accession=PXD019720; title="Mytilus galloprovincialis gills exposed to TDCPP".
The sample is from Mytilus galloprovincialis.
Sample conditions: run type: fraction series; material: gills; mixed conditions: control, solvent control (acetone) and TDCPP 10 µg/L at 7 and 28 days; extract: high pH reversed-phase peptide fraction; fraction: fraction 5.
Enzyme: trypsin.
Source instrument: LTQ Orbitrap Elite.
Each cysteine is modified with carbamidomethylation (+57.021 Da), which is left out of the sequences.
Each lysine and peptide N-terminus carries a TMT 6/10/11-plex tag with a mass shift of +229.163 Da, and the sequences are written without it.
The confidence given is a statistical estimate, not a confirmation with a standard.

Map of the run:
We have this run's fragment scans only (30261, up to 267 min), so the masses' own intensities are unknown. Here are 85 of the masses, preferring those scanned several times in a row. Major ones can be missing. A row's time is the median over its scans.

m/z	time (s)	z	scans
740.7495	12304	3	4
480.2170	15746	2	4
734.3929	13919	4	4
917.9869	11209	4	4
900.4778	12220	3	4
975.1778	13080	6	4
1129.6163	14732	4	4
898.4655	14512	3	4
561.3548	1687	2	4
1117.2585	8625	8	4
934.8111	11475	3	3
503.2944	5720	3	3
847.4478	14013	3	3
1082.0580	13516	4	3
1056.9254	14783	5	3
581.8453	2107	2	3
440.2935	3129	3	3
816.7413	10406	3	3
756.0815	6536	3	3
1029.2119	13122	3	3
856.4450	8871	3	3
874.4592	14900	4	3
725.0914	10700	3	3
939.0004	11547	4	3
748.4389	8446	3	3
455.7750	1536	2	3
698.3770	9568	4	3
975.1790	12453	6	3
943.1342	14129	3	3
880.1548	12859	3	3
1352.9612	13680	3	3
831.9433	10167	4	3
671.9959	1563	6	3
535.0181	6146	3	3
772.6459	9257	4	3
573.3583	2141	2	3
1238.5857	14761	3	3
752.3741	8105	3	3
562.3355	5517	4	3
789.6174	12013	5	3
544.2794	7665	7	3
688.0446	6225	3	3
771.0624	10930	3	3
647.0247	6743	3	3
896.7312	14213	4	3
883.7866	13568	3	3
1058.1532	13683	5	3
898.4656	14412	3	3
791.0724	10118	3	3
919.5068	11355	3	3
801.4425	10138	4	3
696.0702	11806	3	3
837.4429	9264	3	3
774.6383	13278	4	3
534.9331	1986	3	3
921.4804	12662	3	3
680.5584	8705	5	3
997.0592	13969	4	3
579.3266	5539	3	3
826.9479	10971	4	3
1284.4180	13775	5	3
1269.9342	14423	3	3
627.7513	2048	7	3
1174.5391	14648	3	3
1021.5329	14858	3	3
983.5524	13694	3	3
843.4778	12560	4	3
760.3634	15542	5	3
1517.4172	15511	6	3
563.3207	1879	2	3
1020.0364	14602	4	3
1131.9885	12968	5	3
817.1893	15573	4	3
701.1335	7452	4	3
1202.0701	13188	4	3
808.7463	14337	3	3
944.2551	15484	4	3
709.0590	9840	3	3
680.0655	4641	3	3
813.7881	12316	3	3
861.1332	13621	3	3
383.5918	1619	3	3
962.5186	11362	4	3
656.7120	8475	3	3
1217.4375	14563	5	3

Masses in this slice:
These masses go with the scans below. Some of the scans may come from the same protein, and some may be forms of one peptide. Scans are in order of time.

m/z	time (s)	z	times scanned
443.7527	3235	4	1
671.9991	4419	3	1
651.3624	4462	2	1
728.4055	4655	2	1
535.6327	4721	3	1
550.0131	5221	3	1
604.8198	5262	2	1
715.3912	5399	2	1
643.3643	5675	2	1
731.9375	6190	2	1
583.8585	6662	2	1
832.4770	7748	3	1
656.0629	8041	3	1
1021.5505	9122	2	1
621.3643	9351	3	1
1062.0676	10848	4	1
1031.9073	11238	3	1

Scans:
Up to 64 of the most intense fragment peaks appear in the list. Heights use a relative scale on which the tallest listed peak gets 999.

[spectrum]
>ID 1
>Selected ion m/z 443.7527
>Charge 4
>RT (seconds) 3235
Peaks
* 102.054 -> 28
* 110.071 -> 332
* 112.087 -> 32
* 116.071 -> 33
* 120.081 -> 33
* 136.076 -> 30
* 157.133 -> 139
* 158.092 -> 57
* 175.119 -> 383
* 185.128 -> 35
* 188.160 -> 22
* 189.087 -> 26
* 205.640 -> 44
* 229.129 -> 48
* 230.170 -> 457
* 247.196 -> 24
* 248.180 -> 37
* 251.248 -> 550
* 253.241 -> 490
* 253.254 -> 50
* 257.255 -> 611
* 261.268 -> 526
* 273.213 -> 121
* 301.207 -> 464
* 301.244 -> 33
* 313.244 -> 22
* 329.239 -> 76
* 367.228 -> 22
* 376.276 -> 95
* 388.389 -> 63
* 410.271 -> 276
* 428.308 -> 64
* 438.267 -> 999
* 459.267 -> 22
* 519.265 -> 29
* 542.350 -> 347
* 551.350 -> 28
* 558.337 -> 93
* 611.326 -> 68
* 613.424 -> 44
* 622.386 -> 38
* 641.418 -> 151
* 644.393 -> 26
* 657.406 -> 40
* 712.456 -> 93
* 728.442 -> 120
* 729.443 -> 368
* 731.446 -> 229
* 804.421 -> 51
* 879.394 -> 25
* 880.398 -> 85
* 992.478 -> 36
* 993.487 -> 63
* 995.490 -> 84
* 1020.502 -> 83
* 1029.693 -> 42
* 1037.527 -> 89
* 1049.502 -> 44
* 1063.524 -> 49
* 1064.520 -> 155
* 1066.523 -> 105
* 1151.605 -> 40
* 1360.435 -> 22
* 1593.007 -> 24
Peak labels: immonium E at 102.054 | immonium H at 110.071 | immonium R-NH3 at 112.087 | y1-NH3 at 158.092 | y1 at 175.119 | cleaved tag at 230.170 | a1 at 273.213 | b1 at 301.207 | a2 at 410.271 | b2 at 438.267 | y6++ at 519.265 | b3 at 551.350 | y8++ at 611.326 | b4 at 622.386 | y3-NH3 at 644.393 | y4-NH3 at 804.421 | y6-NH3 at 1020.502 | y6 at 1037.527
Proposed sequence: AHIAISECEKR [very high, 99%]
Protein: NAD-dependent protein deacylase (MGAL_10B020196, A0A8B6D7Z2)

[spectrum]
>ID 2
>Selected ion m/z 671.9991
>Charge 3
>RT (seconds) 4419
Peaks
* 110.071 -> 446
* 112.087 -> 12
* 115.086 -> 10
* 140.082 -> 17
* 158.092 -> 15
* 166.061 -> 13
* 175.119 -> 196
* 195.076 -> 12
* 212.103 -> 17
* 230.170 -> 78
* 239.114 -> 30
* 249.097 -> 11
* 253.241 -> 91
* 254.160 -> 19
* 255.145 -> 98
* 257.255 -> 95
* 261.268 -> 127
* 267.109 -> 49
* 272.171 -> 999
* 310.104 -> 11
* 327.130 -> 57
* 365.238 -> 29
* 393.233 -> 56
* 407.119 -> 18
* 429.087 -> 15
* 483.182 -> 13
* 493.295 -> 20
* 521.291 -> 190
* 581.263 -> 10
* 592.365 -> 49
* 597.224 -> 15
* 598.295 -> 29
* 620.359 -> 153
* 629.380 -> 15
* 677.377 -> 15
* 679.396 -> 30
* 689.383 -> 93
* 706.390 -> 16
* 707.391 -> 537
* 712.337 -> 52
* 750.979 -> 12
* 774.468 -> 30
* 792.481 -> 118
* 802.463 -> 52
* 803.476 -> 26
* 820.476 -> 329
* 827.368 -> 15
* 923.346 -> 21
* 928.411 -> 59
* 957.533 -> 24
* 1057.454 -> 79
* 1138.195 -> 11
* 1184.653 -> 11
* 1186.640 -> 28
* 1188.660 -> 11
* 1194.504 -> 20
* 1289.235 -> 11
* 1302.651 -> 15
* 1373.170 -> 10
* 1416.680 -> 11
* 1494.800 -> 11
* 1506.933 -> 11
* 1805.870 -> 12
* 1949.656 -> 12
Peak labels: none made
Proposed sequence: no confident match

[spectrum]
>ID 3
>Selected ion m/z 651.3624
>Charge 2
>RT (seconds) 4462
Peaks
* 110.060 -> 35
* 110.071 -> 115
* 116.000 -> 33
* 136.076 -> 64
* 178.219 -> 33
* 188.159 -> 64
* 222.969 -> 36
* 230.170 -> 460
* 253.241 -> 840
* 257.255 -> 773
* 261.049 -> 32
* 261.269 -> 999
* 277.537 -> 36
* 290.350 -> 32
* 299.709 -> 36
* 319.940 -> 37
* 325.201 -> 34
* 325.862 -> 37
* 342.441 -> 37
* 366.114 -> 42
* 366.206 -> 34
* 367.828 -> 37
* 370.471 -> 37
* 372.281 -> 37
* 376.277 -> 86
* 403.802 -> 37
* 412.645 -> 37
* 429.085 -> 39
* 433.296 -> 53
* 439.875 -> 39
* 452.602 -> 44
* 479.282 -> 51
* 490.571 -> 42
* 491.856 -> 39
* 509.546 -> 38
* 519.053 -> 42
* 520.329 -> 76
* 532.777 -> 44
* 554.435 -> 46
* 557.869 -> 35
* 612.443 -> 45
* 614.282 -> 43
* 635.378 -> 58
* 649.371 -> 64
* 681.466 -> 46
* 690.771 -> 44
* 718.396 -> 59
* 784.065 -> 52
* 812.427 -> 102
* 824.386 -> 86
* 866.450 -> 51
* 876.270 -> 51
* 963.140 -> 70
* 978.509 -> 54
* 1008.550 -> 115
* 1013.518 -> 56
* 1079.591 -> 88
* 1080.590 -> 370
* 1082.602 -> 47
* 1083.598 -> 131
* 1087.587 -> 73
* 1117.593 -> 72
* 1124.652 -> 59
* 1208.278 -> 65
Peak labels: immonium Y at 136.076 | cleaved tag at 230.170 | y1 at 376.277 | y2 at 433.296 | y3 at 520.329 | y4 at 649.371 | b4-CH4SO at 718.396 | y5 at 812.427
Proposed sequence: M(+15.99)LYESGK [high, 90%]
Protein: S-methyl-5'-thioadenosine phosphorylase (MGAL_10B008149, A0A8B6EJH7)

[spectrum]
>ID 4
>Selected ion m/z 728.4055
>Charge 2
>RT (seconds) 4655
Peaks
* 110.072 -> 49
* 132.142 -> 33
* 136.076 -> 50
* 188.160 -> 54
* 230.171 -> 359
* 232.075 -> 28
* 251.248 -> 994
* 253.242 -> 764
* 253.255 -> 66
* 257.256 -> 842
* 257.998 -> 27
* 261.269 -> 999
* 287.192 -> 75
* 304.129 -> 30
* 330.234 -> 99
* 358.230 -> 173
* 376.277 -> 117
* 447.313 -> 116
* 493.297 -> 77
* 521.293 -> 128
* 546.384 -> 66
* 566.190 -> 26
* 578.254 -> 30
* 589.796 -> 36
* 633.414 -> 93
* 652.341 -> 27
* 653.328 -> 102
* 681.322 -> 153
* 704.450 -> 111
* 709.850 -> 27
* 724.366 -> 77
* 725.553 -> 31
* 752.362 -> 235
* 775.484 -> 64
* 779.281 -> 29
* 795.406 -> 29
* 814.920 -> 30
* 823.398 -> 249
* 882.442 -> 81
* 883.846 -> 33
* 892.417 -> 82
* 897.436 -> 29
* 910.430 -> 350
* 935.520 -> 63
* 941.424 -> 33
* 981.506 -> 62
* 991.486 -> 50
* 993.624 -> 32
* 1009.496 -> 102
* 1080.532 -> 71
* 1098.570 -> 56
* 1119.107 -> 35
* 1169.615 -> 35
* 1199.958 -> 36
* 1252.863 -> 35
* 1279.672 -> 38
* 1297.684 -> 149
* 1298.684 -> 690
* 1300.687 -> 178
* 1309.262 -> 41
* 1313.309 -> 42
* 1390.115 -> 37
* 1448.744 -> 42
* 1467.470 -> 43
Peak labels: immonium Y at 136.076 | cleaved tag at 230.171 | b1 at 287.192 | a2 at 330.234 | b2 at 358.230 | y1 at 376.277 | y2 at 447.313 | a3 at 493.297 | b3 at 521.293 | y3 at 546.384 | y4 at 633.414 | a4 at 653.328 | b4 at 681.322 | y5 at 704.450 | a5 at 724.366 | b5 at 752.362 | y6 at 775.484 | a6 at 795.406 | b6 at 823.398 | b7-H2O at 892.417 | b7 at 910.430 | y7 at 935.520 | a8 at 981.506 | b8-H2O at 991.486 | b8 at 1009.496 | b9 at 1080.532 | y8 at 1098.570 | y9 at 1169.615
Proposed sequence: GAYCAASVAK [very high, 99%]
Protein: Protein farnesyltransferase subunit beta (MGAL_10B024432, A0A8B6CJ53)

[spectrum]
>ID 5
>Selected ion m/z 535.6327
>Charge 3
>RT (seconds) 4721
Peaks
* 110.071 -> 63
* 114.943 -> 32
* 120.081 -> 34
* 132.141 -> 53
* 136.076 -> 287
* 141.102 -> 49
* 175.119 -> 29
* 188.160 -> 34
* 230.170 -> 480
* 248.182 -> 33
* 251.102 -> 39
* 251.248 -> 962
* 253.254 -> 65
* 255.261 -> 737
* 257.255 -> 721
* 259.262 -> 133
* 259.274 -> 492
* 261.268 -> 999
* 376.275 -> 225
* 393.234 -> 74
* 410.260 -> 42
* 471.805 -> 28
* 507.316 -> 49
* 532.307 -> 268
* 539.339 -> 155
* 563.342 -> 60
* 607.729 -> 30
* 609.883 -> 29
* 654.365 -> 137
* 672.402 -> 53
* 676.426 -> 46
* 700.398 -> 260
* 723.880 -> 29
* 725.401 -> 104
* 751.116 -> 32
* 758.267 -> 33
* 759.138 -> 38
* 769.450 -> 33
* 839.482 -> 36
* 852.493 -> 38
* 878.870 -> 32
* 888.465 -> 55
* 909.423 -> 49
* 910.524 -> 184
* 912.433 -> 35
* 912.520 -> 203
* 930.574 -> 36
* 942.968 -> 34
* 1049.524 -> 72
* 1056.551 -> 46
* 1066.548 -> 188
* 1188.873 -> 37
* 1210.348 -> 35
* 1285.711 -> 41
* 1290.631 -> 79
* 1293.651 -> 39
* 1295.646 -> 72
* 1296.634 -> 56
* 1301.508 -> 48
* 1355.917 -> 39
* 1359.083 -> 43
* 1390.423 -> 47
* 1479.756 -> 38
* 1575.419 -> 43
Peak labels: immonium Y at 136.076 | cleaved tag at 230.170 | y1 at 376.275 | b1 at 393.234 | b2-NH3 at 532.307 | y2 at 539.339 | y3 at 654.365 | b4-NH3 at 700.398 | y4 at 725.401 | y5 at 888.465 | b7-NH3 at 1049.524 | y7 at 1056.551 | b7 at 1066.548
Proposed sequence: YRPAYADYK [very high, 99%]
Protein: Sperm-associated antigen 1 (MGAL_10B075671, A0A8B6DFC3)

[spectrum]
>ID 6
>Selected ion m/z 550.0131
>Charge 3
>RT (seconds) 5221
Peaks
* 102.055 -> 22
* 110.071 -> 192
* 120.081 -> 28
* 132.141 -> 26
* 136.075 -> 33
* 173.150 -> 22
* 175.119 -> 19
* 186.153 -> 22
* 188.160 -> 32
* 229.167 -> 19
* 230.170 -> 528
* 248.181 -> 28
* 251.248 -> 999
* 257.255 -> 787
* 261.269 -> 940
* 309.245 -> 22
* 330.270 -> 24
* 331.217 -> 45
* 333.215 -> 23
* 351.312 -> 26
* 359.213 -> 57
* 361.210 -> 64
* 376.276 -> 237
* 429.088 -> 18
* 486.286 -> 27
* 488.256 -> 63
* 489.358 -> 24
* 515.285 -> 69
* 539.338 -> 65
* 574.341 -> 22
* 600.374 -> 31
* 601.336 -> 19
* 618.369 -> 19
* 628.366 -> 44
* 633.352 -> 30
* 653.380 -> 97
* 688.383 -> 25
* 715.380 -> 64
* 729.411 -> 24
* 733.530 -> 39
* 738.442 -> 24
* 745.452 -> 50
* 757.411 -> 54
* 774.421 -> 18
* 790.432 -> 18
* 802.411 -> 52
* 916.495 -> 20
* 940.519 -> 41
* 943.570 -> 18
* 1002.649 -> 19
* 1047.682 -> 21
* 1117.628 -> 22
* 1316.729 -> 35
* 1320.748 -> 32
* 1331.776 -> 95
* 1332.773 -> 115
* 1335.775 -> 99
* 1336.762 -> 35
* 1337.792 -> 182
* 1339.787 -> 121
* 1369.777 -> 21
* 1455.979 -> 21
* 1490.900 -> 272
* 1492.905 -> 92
Peak labels: immonium E at 102.055 | cleaved tag at 230.170 | a1 at 331.217 | b1 at 359.213 | y1 at 376.276 | b2 at 488.256 | b3 at 601.336 | b7-NH3++ at 628.366 | b4 at 715.380 | y2 at 733.530 | a5 at 774.421 | b5 at 802.411 | y5 at 1047.682
Proposed sequence: EELNSLKK [high, 90%]
Protein: Sperm-associated antigen 1 (MGAL_10B075671, A0A8B6DFC3)

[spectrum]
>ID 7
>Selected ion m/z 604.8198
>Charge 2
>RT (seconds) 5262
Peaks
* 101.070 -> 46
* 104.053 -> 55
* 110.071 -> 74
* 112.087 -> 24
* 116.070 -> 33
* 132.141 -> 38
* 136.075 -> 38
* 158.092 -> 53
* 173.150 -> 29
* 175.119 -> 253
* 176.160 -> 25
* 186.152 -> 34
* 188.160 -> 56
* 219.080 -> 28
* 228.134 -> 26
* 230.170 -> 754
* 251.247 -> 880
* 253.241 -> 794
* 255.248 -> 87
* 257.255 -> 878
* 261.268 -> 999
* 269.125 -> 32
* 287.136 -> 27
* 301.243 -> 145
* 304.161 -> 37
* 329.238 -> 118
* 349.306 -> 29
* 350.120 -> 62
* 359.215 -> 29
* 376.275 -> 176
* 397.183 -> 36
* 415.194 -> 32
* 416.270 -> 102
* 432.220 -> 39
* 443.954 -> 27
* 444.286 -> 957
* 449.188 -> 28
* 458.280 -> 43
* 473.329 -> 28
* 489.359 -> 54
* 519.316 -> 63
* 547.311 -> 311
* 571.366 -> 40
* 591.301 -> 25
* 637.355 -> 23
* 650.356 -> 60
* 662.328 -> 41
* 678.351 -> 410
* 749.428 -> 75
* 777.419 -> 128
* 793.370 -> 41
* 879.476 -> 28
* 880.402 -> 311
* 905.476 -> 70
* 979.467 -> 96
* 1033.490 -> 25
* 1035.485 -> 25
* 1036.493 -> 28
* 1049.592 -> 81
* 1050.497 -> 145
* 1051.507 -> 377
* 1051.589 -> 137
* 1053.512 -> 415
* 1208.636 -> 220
Peak labels: immonium Q at 101.070 | immonium M at 104.053 | immonium R-NH3 at 112.087 | y1-NH3 at 158.092 | y1 at 175.119 | cleaved tag at 230.170 | y2-NH3 at 287.136 | a1 at 301.243 | y2 at 304.161 | b1 at 329.238 | internal SMM at 350.120 | y3-NH3 at 415.194 | b2 at 416.270 | y3 at 432.220 | internal SMMV at 449.188 | a3 at 519.316 | b3 at 547.311 | a4 at 650.356 | y5 at 662.328 | b4 at 678.351 | a5 at 749.428 | b5 at 777.419 | y6 at 793.370 | y7 at 880.402 | b6 at 905.476 | p at 1208.636
Proposed sequence: VSMMVQER [very high, 99%]
Protein: aldehyde dehydrogenase (NAD(+)) (MGAL_10B063889, A0A8B6H615)

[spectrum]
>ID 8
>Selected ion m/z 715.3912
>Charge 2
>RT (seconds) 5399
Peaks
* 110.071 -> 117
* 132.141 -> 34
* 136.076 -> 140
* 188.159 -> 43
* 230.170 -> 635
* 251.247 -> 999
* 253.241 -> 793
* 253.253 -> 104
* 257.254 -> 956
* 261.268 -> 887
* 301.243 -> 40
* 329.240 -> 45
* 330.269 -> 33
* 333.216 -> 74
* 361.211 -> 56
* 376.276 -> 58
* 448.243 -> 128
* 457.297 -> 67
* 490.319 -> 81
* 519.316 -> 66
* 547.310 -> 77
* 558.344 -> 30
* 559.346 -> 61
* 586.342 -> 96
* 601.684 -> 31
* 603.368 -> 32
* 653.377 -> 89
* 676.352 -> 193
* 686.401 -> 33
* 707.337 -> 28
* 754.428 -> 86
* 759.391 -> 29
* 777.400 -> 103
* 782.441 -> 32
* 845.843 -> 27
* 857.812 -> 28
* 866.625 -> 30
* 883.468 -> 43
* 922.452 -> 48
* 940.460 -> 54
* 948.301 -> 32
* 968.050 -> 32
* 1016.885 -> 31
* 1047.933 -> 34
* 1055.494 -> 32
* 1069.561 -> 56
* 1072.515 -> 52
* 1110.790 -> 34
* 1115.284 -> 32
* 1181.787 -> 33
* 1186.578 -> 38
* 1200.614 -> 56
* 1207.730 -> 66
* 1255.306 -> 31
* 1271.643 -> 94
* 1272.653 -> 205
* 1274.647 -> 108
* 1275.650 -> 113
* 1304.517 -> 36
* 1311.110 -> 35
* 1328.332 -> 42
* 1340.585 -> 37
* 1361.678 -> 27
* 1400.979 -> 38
Peak labels: immonium Y at 136.076 | cleaved tag at 230.170 | a1 at 333.216 | b1 at 361.211 | y1 at 376.276 | b2 at 448.243 | y2 at 490.319 | a3 at 519.316 | b3 at 547.310 | y3 at 653.377 | b4 at 676.352 | y4 at 754.428 | b5-H2O at 759.391 | b5 at 777.400 | y5 at 883.468 | b6-H2O at 922.452 | b6 at 940.460 | y7 at 1069.561
Proposed sequence: MSVETYNK [very high, 99%]
Protein: Calcium uniporter protein (MGAL_10B070744, A0A8B6EVC3)

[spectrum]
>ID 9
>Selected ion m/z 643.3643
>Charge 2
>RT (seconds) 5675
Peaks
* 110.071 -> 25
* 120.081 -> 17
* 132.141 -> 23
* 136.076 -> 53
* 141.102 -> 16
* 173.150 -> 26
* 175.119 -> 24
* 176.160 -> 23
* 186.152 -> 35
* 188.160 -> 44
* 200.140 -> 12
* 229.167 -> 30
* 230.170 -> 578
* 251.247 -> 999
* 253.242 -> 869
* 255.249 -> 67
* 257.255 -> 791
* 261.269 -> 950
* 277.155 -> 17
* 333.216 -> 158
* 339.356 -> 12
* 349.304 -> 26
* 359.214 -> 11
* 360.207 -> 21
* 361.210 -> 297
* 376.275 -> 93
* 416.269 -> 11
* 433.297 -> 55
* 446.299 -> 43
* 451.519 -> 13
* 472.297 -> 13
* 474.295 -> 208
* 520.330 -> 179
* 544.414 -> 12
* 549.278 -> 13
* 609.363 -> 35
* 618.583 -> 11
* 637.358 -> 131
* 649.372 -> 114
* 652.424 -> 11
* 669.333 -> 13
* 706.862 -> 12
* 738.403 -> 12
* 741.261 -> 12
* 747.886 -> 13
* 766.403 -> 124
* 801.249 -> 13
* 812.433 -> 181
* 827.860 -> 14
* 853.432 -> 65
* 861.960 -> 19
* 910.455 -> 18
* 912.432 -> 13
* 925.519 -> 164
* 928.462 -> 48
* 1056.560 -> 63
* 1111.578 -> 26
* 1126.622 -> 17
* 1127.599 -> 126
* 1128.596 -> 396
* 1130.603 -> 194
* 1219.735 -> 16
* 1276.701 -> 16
Compared with scan 3, this peptide measures about 16.00 Da lighter. Recurring here: scan 3's y1, y2, y3, y4 and y5.
Peak labels: immonium Y at 136.076 | cleaved tag at 230.170 | a1 at 333.216 | b1 at 361.210 | y1 at 376.275 | y2-NH3 at 416.269 | y2 at 433.297 | a2 at 446.299 | b2 at 474.295 | y3 at 520.330 | a3 at 609.363 | b3 at 637.358 | y4 at 649.372 | a4 at 738.403 | b4 at 766.403 | y5 at 812.433 | b5 at 853.432 | b6 at 910.455 | y6 at 925.519
Proposed sequence: MLYESGK [very high, 99%]
Protein: S-methyl-5'-thioadenosine phosphorylase (MGAL_10B008149, A0A8B6EJH7)

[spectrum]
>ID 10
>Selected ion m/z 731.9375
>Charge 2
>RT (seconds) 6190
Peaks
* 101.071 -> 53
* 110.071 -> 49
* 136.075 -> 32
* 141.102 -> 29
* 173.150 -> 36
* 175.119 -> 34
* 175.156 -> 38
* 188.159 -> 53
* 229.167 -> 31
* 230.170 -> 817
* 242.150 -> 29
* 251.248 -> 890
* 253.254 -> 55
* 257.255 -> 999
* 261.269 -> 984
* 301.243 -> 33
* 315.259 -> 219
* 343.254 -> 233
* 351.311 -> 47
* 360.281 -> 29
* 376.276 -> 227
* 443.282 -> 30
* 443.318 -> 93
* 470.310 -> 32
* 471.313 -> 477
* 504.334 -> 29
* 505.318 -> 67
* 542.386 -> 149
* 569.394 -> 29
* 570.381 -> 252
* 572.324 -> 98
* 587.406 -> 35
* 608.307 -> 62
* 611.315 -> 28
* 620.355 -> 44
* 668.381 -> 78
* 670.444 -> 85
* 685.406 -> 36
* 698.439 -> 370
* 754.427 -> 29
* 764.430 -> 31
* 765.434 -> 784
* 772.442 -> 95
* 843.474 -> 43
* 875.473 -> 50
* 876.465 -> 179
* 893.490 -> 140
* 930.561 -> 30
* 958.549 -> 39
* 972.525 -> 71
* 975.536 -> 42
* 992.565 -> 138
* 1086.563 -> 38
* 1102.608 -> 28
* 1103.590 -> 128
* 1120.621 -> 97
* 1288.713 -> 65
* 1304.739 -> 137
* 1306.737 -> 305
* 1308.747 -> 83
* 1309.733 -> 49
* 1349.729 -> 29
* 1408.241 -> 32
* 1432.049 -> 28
Peak labels: immonium Q at 101.071 | immonium Y at 136.075 | cleaved tag at 230.170 | a1 at 315.259 | b1 at 343.254 | y1 at 376.276 | a2 at 443.318 | b2 at 471.313 | y2 at 505.318 | a3 at 542.386 | b3 at 570.381 | y3 at 668.381 | a4 at 670.444 | b4 at 698.439 | y4 at 765.434 | y5-NH3 at 876.465 | y5 at 893.490 | a6 at 930.561 | b6 at 958.549 | y6-NH3 at 975.536 | y6 at 992.565 | y7-H2O at 1102.608 | y7-NH3 at 1103.590 | y7 at 1120.621
Proposed sequence: LQVQPYEK [very high, 99%]
Protein: Calcium uniporter protein (MGAL_10B070744, A0A8B6EVC3)
Further peaks fit a co-eluting peptide: VNELSAEVQSAQSSKR, charge 3, m/z 731.07; its peaks: y1 at 175.119 | b2 at 443.282 | b3 at 572.324 | b4 at 685.406 | b5 at 772.442 | b6 at 843.474 | b7 at 972.525

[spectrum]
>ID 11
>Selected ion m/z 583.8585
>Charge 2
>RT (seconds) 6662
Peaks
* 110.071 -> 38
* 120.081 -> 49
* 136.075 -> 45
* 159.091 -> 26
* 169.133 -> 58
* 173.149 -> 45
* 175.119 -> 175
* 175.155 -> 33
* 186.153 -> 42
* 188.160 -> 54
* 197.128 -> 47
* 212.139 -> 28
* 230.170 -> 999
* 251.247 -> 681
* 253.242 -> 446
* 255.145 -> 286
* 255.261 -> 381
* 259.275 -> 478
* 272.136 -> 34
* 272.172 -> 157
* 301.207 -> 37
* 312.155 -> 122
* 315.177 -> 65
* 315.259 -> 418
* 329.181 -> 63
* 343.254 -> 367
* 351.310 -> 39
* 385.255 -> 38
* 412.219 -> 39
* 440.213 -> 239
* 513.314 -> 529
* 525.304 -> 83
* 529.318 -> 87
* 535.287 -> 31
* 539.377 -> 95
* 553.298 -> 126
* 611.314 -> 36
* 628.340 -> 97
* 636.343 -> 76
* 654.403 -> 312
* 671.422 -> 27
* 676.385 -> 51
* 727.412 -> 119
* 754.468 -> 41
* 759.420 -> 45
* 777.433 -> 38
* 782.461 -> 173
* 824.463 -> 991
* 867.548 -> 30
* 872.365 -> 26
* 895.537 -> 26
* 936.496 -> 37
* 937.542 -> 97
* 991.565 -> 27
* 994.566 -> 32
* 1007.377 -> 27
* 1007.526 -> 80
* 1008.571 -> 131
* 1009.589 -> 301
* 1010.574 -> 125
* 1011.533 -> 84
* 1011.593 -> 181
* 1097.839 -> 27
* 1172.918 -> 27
Peak labels: y1 at 175.119 | cleaved tag at 230.170 | y2-NH3 at 255.145 | y2 at 272.172 | internal PVD at 312.155 | a1 at 315.259 | b1 at 343.254 | y3 at 385.255 | internal PVDQ at 440.213 | y4 at 513.314 | b3 at 539.377 | internal PVDQL at 553.298 | y5-NH3 at 611.314 | y5 at 628.340 | b4 at 654.403 | y6 at 727.412 | a5 at 754.468 | b5 at 782.461 | y7 at 824.463 | a6 at 867.548 | b6 at 895.537
Proposed sequence: IPVDQLPR [very high, 99%]
Protein: NAD-dependent protein deacylase (MGAL_10B020196, A0A8B6D7Z2)

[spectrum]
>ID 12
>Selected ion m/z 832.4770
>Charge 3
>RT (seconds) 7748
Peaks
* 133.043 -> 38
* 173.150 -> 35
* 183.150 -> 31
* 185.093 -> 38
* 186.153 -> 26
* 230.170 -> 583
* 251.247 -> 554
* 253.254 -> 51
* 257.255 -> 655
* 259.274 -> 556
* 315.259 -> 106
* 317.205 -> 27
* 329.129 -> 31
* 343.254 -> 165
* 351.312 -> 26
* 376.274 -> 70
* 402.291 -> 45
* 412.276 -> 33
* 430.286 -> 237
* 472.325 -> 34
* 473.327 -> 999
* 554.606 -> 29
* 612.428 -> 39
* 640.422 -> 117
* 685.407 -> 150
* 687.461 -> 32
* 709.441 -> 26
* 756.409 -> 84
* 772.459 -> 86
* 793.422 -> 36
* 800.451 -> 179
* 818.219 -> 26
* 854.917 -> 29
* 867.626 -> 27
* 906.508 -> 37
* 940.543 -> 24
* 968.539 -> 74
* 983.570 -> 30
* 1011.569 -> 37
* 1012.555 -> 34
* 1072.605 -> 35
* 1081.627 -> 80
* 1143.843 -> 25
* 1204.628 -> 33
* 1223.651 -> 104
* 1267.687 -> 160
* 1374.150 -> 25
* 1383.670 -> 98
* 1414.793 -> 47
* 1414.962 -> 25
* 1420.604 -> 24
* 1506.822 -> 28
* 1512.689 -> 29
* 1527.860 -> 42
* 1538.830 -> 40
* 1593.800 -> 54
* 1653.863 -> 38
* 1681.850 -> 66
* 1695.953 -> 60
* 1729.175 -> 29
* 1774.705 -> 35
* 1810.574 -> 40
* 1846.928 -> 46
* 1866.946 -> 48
Peak labels: immonium C(cam) at 133.043 | cleaved tag at 230.170 | a1 at 315.259 | internal CPA at 329.129 | b1 at 343.254 | y1 at 376.274 | a2 at 402.291 | b2-H2O at 412.276 | b2 at 430.286 | y2 at 473.327 | a4 at 612.428 | b4 at 640.422 | y4 at 685.407 | a5 at 772.459 | b5 at 800.451 | a7 at 940.543 | b7 at 968.539 | b8 at 1081.627 | b10 at 1267.687 | y9 at 1414.793 | y12 at 1695.953
Proposed sequence: LSPICPALADKGEPDPK [very high, 99%]
Protein: NAD-dependent protein deacylase (MGAL_10B020196, A0A8B6D7Z2)

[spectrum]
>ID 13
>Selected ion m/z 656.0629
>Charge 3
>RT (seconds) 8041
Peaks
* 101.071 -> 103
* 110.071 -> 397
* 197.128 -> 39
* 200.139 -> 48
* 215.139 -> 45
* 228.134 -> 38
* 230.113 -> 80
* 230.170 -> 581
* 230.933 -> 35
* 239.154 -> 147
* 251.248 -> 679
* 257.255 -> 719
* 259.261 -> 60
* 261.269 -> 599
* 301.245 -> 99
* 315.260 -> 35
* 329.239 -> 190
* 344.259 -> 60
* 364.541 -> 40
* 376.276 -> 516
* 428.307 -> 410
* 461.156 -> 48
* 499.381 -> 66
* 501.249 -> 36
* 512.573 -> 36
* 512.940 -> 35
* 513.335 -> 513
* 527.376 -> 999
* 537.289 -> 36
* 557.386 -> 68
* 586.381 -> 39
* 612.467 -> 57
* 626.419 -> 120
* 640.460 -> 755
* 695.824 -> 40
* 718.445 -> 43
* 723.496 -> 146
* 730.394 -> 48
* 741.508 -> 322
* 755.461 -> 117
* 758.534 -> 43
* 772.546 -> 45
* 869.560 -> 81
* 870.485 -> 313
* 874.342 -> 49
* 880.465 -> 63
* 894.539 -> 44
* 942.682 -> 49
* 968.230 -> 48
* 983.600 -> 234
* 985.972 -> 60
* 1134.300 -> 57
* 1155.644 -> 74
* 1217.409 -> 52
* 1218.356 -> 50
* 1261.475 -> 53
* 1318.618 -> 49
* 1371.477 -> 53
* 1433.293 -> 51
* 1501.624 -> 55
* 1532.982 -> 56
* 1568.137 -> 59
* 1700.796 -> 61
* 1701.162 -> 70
Peak labels: immonium Q at 101.071 | immonium H at 110.071 | internal IT-H2O at 197.128 | internal NI-CO at 200.139 | internal IT at 215.139 | internal NI at 228.134 | internal TQ at 230.113 | cleaved tag at 230.170 | a1 at 301.245 | b1 at 329.239 | y1 at 376.276 | b2 at 428.307 | a3 at 499.381 | y2 at 513.335 | b3 at 527.376 | a4 at 612.467 | y3 at 626.419 | b4 at 640.460 | b5-H2O at 723.496 | b5 at 741.508 | y4 at 755.461 | b6 at 869.560 | y5 at 870.485 | b7 at 983.600
Proposed sequence: VVVITQNIDELHK [very high, 99%]
Protein: NAD-dependent protein deacylase (MGAL_10B020196, A0A8B6D7Z2)

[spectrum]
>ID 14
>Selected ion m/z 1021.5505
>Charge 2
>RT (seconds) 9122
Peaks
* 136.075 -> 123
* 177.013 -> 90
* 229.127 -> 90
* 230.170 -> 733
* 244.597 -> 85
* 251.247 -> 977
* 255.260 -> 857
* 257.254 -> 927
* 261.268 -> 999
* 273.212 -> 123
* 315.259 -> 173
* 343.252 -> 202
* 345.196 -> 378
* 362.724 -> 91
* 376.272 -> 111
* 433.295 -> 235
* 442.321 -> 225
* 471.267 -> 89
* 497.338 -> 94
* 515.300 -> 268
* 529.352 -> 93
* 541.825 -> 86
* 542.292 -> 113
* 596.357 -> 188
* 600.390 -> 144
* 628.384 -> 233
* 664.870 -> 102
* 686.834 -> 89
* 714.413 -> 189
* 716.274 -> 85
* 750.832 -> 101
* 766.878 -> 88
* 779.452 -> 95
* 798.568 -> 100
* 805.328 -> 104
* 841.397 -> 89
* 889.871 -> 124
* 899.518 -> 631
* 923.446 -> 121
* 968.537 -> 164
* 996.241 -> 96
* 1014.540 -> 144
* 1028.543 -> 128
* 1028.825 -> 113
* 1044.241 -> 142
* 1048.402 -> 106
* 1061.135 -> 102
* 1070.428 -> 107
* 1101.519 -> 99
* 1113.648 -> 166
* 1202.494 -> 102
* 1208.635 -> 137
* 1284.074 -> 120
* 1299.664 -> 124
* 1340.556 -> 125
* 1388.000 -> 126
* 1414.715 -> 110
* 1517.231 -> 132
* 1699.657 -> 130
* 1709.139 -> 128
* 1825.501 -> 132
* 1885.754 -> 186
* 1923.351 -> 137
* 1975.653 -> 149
Peak labels: immonium Y at 136.075 | cleaved tag at 230.170 | b1 at 345.196 | y1 at 376.272 | y2 at 433.295 | b3 at 515.300 | y3 at 596.357 | a4 at 600.390 | b4 at 628.384 | y6 at 899.518 | y7 at 1014.540 | b8 at 1028.543 | b11 at 1299.664 | y11 at 1414.715
Proposed sequence: DLGLSAQNN(+0.98)GVFYGK [very high, 99%]
Protein: aldehyde dehydrogenase (NAD(+)) (MGAL_10B063889, A0A8B6H615)

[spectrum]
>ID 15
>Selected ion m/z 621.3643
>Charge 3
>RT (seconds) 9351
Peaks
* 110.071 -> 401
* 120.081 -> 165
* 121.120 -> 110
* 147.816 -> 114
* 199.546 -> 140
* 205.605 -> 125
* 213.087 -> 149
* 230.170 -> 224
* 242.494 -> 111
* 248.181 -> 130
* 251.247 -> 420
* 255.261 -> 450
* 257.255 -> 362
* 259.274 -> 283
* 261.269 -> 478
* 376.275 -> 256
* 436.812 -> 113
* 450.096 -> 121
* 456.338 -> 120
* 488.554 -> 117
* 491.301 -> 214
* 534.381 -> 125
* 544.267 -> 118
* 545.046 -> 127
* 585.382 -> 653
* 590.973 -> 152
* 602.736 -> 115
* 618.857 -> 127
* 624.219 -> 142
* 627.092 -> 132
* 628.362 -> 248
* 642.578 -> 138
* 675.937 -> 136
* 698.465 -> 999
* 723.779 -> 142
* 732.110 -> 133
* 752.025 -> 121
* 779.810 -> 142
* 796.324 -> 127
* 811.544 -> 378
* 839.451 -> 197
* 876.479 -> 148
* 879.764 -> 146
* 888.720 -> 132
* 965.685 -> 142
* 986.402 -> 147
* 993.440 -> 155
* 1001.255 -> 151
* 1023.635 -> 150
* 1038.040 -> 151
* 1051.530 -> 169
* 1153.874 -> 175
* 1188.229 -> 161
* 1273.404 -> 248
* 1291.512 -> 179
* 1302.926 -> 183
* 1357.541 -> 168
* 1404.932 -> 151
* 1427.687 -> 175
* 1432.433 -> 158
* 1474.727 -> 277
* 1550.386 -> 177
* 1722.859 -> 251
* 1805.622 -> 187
Peak labels: immonium H at 110.071 | cleaved tag at 230.170 | y1 at 376.275 | b2 at 456.338 | y2 at 491.301 | b3 at 585.382 | y3 at 628.362 | b4 at 698.465 | b5 at 811.544 | y5 at 839.451 | b7 at 1023.635 | y7 at 1051.530
Proposed sequence: LLELLPDPNHDK [very high, 99%]
Protein: BRO1 domain-containing protein (MGAL_10B054977, A0A8B6FYY2)

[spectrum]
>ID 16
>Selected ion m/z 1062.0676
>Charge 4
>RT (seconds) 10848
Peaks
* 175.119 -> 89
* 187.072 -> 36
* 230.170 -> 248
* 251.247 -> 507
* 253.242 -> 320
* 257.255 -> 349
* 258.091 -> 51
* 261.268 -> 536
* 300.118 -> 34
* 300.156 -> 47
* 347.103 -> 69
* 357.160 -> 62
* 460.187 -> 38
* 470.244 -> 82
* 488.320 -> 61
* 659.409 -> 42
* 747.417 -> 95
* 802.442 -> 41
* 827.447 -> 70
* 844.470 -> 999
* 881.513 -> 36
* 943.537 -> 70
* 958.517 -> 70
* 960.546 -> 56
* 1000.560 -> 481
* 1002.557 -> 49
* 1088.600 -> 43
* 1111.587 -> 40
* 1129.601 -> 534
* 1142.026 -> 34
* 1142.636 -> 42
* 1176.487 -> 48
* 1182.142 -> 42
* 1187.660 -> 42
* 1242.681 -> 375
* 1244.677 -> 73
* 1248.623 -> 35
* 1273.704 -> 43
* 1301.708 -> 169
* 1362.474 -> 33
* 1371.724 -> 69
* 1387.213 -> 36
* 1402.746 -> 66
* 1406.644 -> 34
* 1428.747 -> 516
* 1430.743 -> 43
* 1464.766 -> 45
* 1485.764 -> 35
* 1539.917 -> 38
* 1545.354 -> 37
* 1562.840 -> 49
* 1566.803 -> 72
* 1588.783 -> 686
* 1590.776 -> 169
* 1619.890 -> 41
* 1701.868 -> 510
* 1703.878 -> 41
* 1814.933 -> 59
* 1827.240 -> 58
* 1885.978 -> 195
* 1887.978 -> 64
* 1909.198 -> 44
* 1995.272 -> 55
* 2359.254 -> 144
Peak labels: y1 at 175.119 | internal GE at 187.072 | cleaved tag at 230.170 | internal PC at 258.091 | internal PSD at 300.118 | internal DAL at 300.156 | internal CGE at 347.103 | internal VPC at 357.160 | internal ICGE at 460.187 | internal PCVL at 470.244 | y4 at 488.320 | internal PFGK at 659.409 | y6 at 747.417 | y7-NH3 at 827.447 | y7 at 844.470 | y8 at 943.537 | y9 at 1000.560 | b6 at 1088.600 | y10-H2O at 1111.587 | y10 at 1129.601 | b7 at 1187.660 | y11 at 1242.681 | a8 at 1273.704 | b8 at 1301.708 | y12 at 1371.724 | b9 at 1402.746 | y13 at 1428.747 | y14 at 1588.783 | y15 at 1701.868 | b12 at 1703.878 | y16 at 1814.933 | y17 at 1885.978
Proposed sequence: GGEEKEVNTPFGKPSDALICGEIEGVPCVLLSR [very high, 99%]
Protein: S-methyl-5'-thioadenosine phosphorylase (MGAL_10B008149, A0A8B6EJH7)

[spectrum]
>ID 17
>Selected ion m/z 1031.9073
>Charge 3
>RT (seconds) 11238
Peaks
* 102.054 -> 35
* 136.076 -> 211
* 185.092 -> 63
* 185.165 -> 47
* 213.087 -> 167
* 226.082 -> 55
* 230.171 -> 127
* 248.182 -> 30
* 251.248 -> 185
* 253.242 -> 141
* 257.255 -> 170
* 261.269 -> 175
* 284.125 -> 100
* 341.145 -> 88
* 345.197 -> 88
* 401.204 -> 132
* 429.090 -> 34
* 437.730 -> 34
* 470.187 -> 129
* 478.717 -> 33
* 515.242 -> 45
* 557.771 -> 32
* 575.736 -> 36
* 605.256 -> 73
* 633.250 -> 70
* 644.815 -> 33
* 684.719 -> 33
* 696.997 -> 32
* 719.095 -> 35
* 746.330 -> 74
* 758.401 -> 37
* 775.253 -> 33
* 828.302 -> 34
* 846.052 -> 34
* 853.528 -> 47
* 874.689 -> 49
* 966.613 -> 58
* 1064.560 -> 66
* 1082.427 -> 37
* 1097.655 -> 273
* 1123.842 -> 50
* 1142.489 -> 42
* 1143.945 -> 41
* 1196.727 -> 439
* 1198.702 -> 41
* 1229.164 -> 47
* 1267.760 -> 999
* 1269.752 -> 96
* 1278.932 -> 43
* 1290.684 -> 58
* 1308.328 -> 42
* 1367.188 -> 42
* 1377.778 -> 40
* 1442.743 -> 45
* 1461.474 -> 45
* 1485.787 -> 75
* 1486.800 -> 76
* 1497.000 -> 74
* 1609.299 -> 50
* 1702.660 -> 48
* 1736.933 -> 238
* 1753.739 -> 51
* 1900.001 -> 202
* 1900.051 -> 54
Peak labels: immonium E at 102.054 | immonium Y at 136.076 | internal PD-CO at 185.092 | internal PD at 213.087 | cleaved tag at 230.171 | internal PDA at 284.125 | internal PEN at 341.145 | y4 at 401.204 | internal PENE at 470.187 | y5 at 515.242 | internal PENEY at 633.250 | internal PENEYL at 746.330 | b3 at 853.528 | b4 at 966.613 | b5 at 1097.655 | b6 at 1196.727 | b7 at 1267.760 | y13 at 1486.800 | b11 at 1736.933 | b12 at 1900.001
Proposed sequence: KHEIMVAPENEYLLIVIQNPDAV [high, 90%]
Protein: Dynein light chain roadblock (MGAL_10B074721, A0A8B6BRC4)

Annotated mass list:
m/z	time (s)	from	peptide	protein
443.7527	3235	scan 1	AHIAISECEKR	NAD-dependent protein deacylase (A0A8B6D7Z2)
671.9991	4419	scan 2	unlabelled	-
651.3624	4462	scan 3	M(+15.99)LYESGK	S-methyl-5'-thioadenosine phosphorylase (A0A8B6EJH7)
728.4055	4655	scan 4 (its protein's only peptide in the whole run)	GAYCAASVAK	Protein farnesyltransferase subunit beta (A0A8B6CJ53) (rests on one peptide)
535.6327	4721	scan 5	YRPAYADYK	Sperm-associated antigen 1 (A0A8B6DFC3)
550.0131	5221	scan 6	EELNSLKK	Sperm-associated antigen 1 (A0A8B6DFC3)
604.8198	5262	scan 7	VSMMVQER	aldehyde dehydrogenase (NAD(+)) (A0A8B6H615)
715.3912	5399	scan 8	MSVETYNK	Calcium uniporter protein (A0A8B6EVC3)
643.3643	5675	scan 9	MLYESGK	S-methyl-5'-thioadenosine phosphorylase (A0A8B6EJH7)
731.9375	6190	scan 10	LQVQPYEK	Calcium uniporter protein (A0A8B6EVC3)
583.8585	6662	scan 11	IPVDQLPR	NAD-dependent protein deacylase (A0A8B6D7Z2)
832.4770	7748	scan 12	LSPICPALADKGEPDPK	NAD-dependent protein deacylase (A0A8B6D7Z2)
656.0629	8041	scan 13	VVVITQNIDELHK	NAD-dependent protein deacylase (A0A8B6D7Z2)
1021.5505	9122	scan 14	DLGLSAQNN(+0.98)GVFYGK	aldehyde dehydrogenase (NAD(+)) (A0A8B6H615)
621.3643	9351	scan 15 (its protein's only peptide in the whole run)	LLELLPDPNHDK	BRO1 domain-containing protein (A0A8B6FYY2) (rests on one peptide)
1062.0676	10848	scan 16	GGEEKEVNTPFGKPSDALICGEIEGVPCVLLSR	S-methyl-5'-thioadenosine phosphorylase (A0A8B6EJH7)
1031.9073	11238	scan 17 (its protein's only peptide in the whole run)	KHEIMVAPENEYLLIVIQNPDAV	Dynein light chain roadblock (A0A8B6BRC4) (rests on one peptide)

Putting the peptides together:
- Scans 1, 11, 12 and 13: 4 peptides of NAD-dependent protein deacylase (MGAL_10B020196, A0A8B6D7Z2). These scans cover residues 112-122, 130-142, 172-188 and 194-201 of its 304 residues.
- Scans 3, 9 and 16: 2 peptides of S-methyl-5'-thioadenosine phosphorylase (MGAL_10B008149, A0A8B6EJH7). These scans cover residues 23-55 and 146-152 of its 279 residues.
- Scans 5 and 6: 2 peptides of Sperm-associated antigen 1 (MGAL_10B075671, A0A8B6DFC3). These scans cover residues 636-644 and 863-870 of its 1111 residues.
- Scans 7 and 14: 2 peptides of aldehyde dehydrogenase (NAD(+)) (MGAL_10B063889, A0A8B6H615). These scans cover residues 72-86 and 310-317 of its 392 residues.
- Scans 8 and 10: 2 peptides of Calcium uniporter protein (MGAL_10B070744, A0A8B6EVC3). These scans cover residues 195-202 and 295-302 of its 333 residues.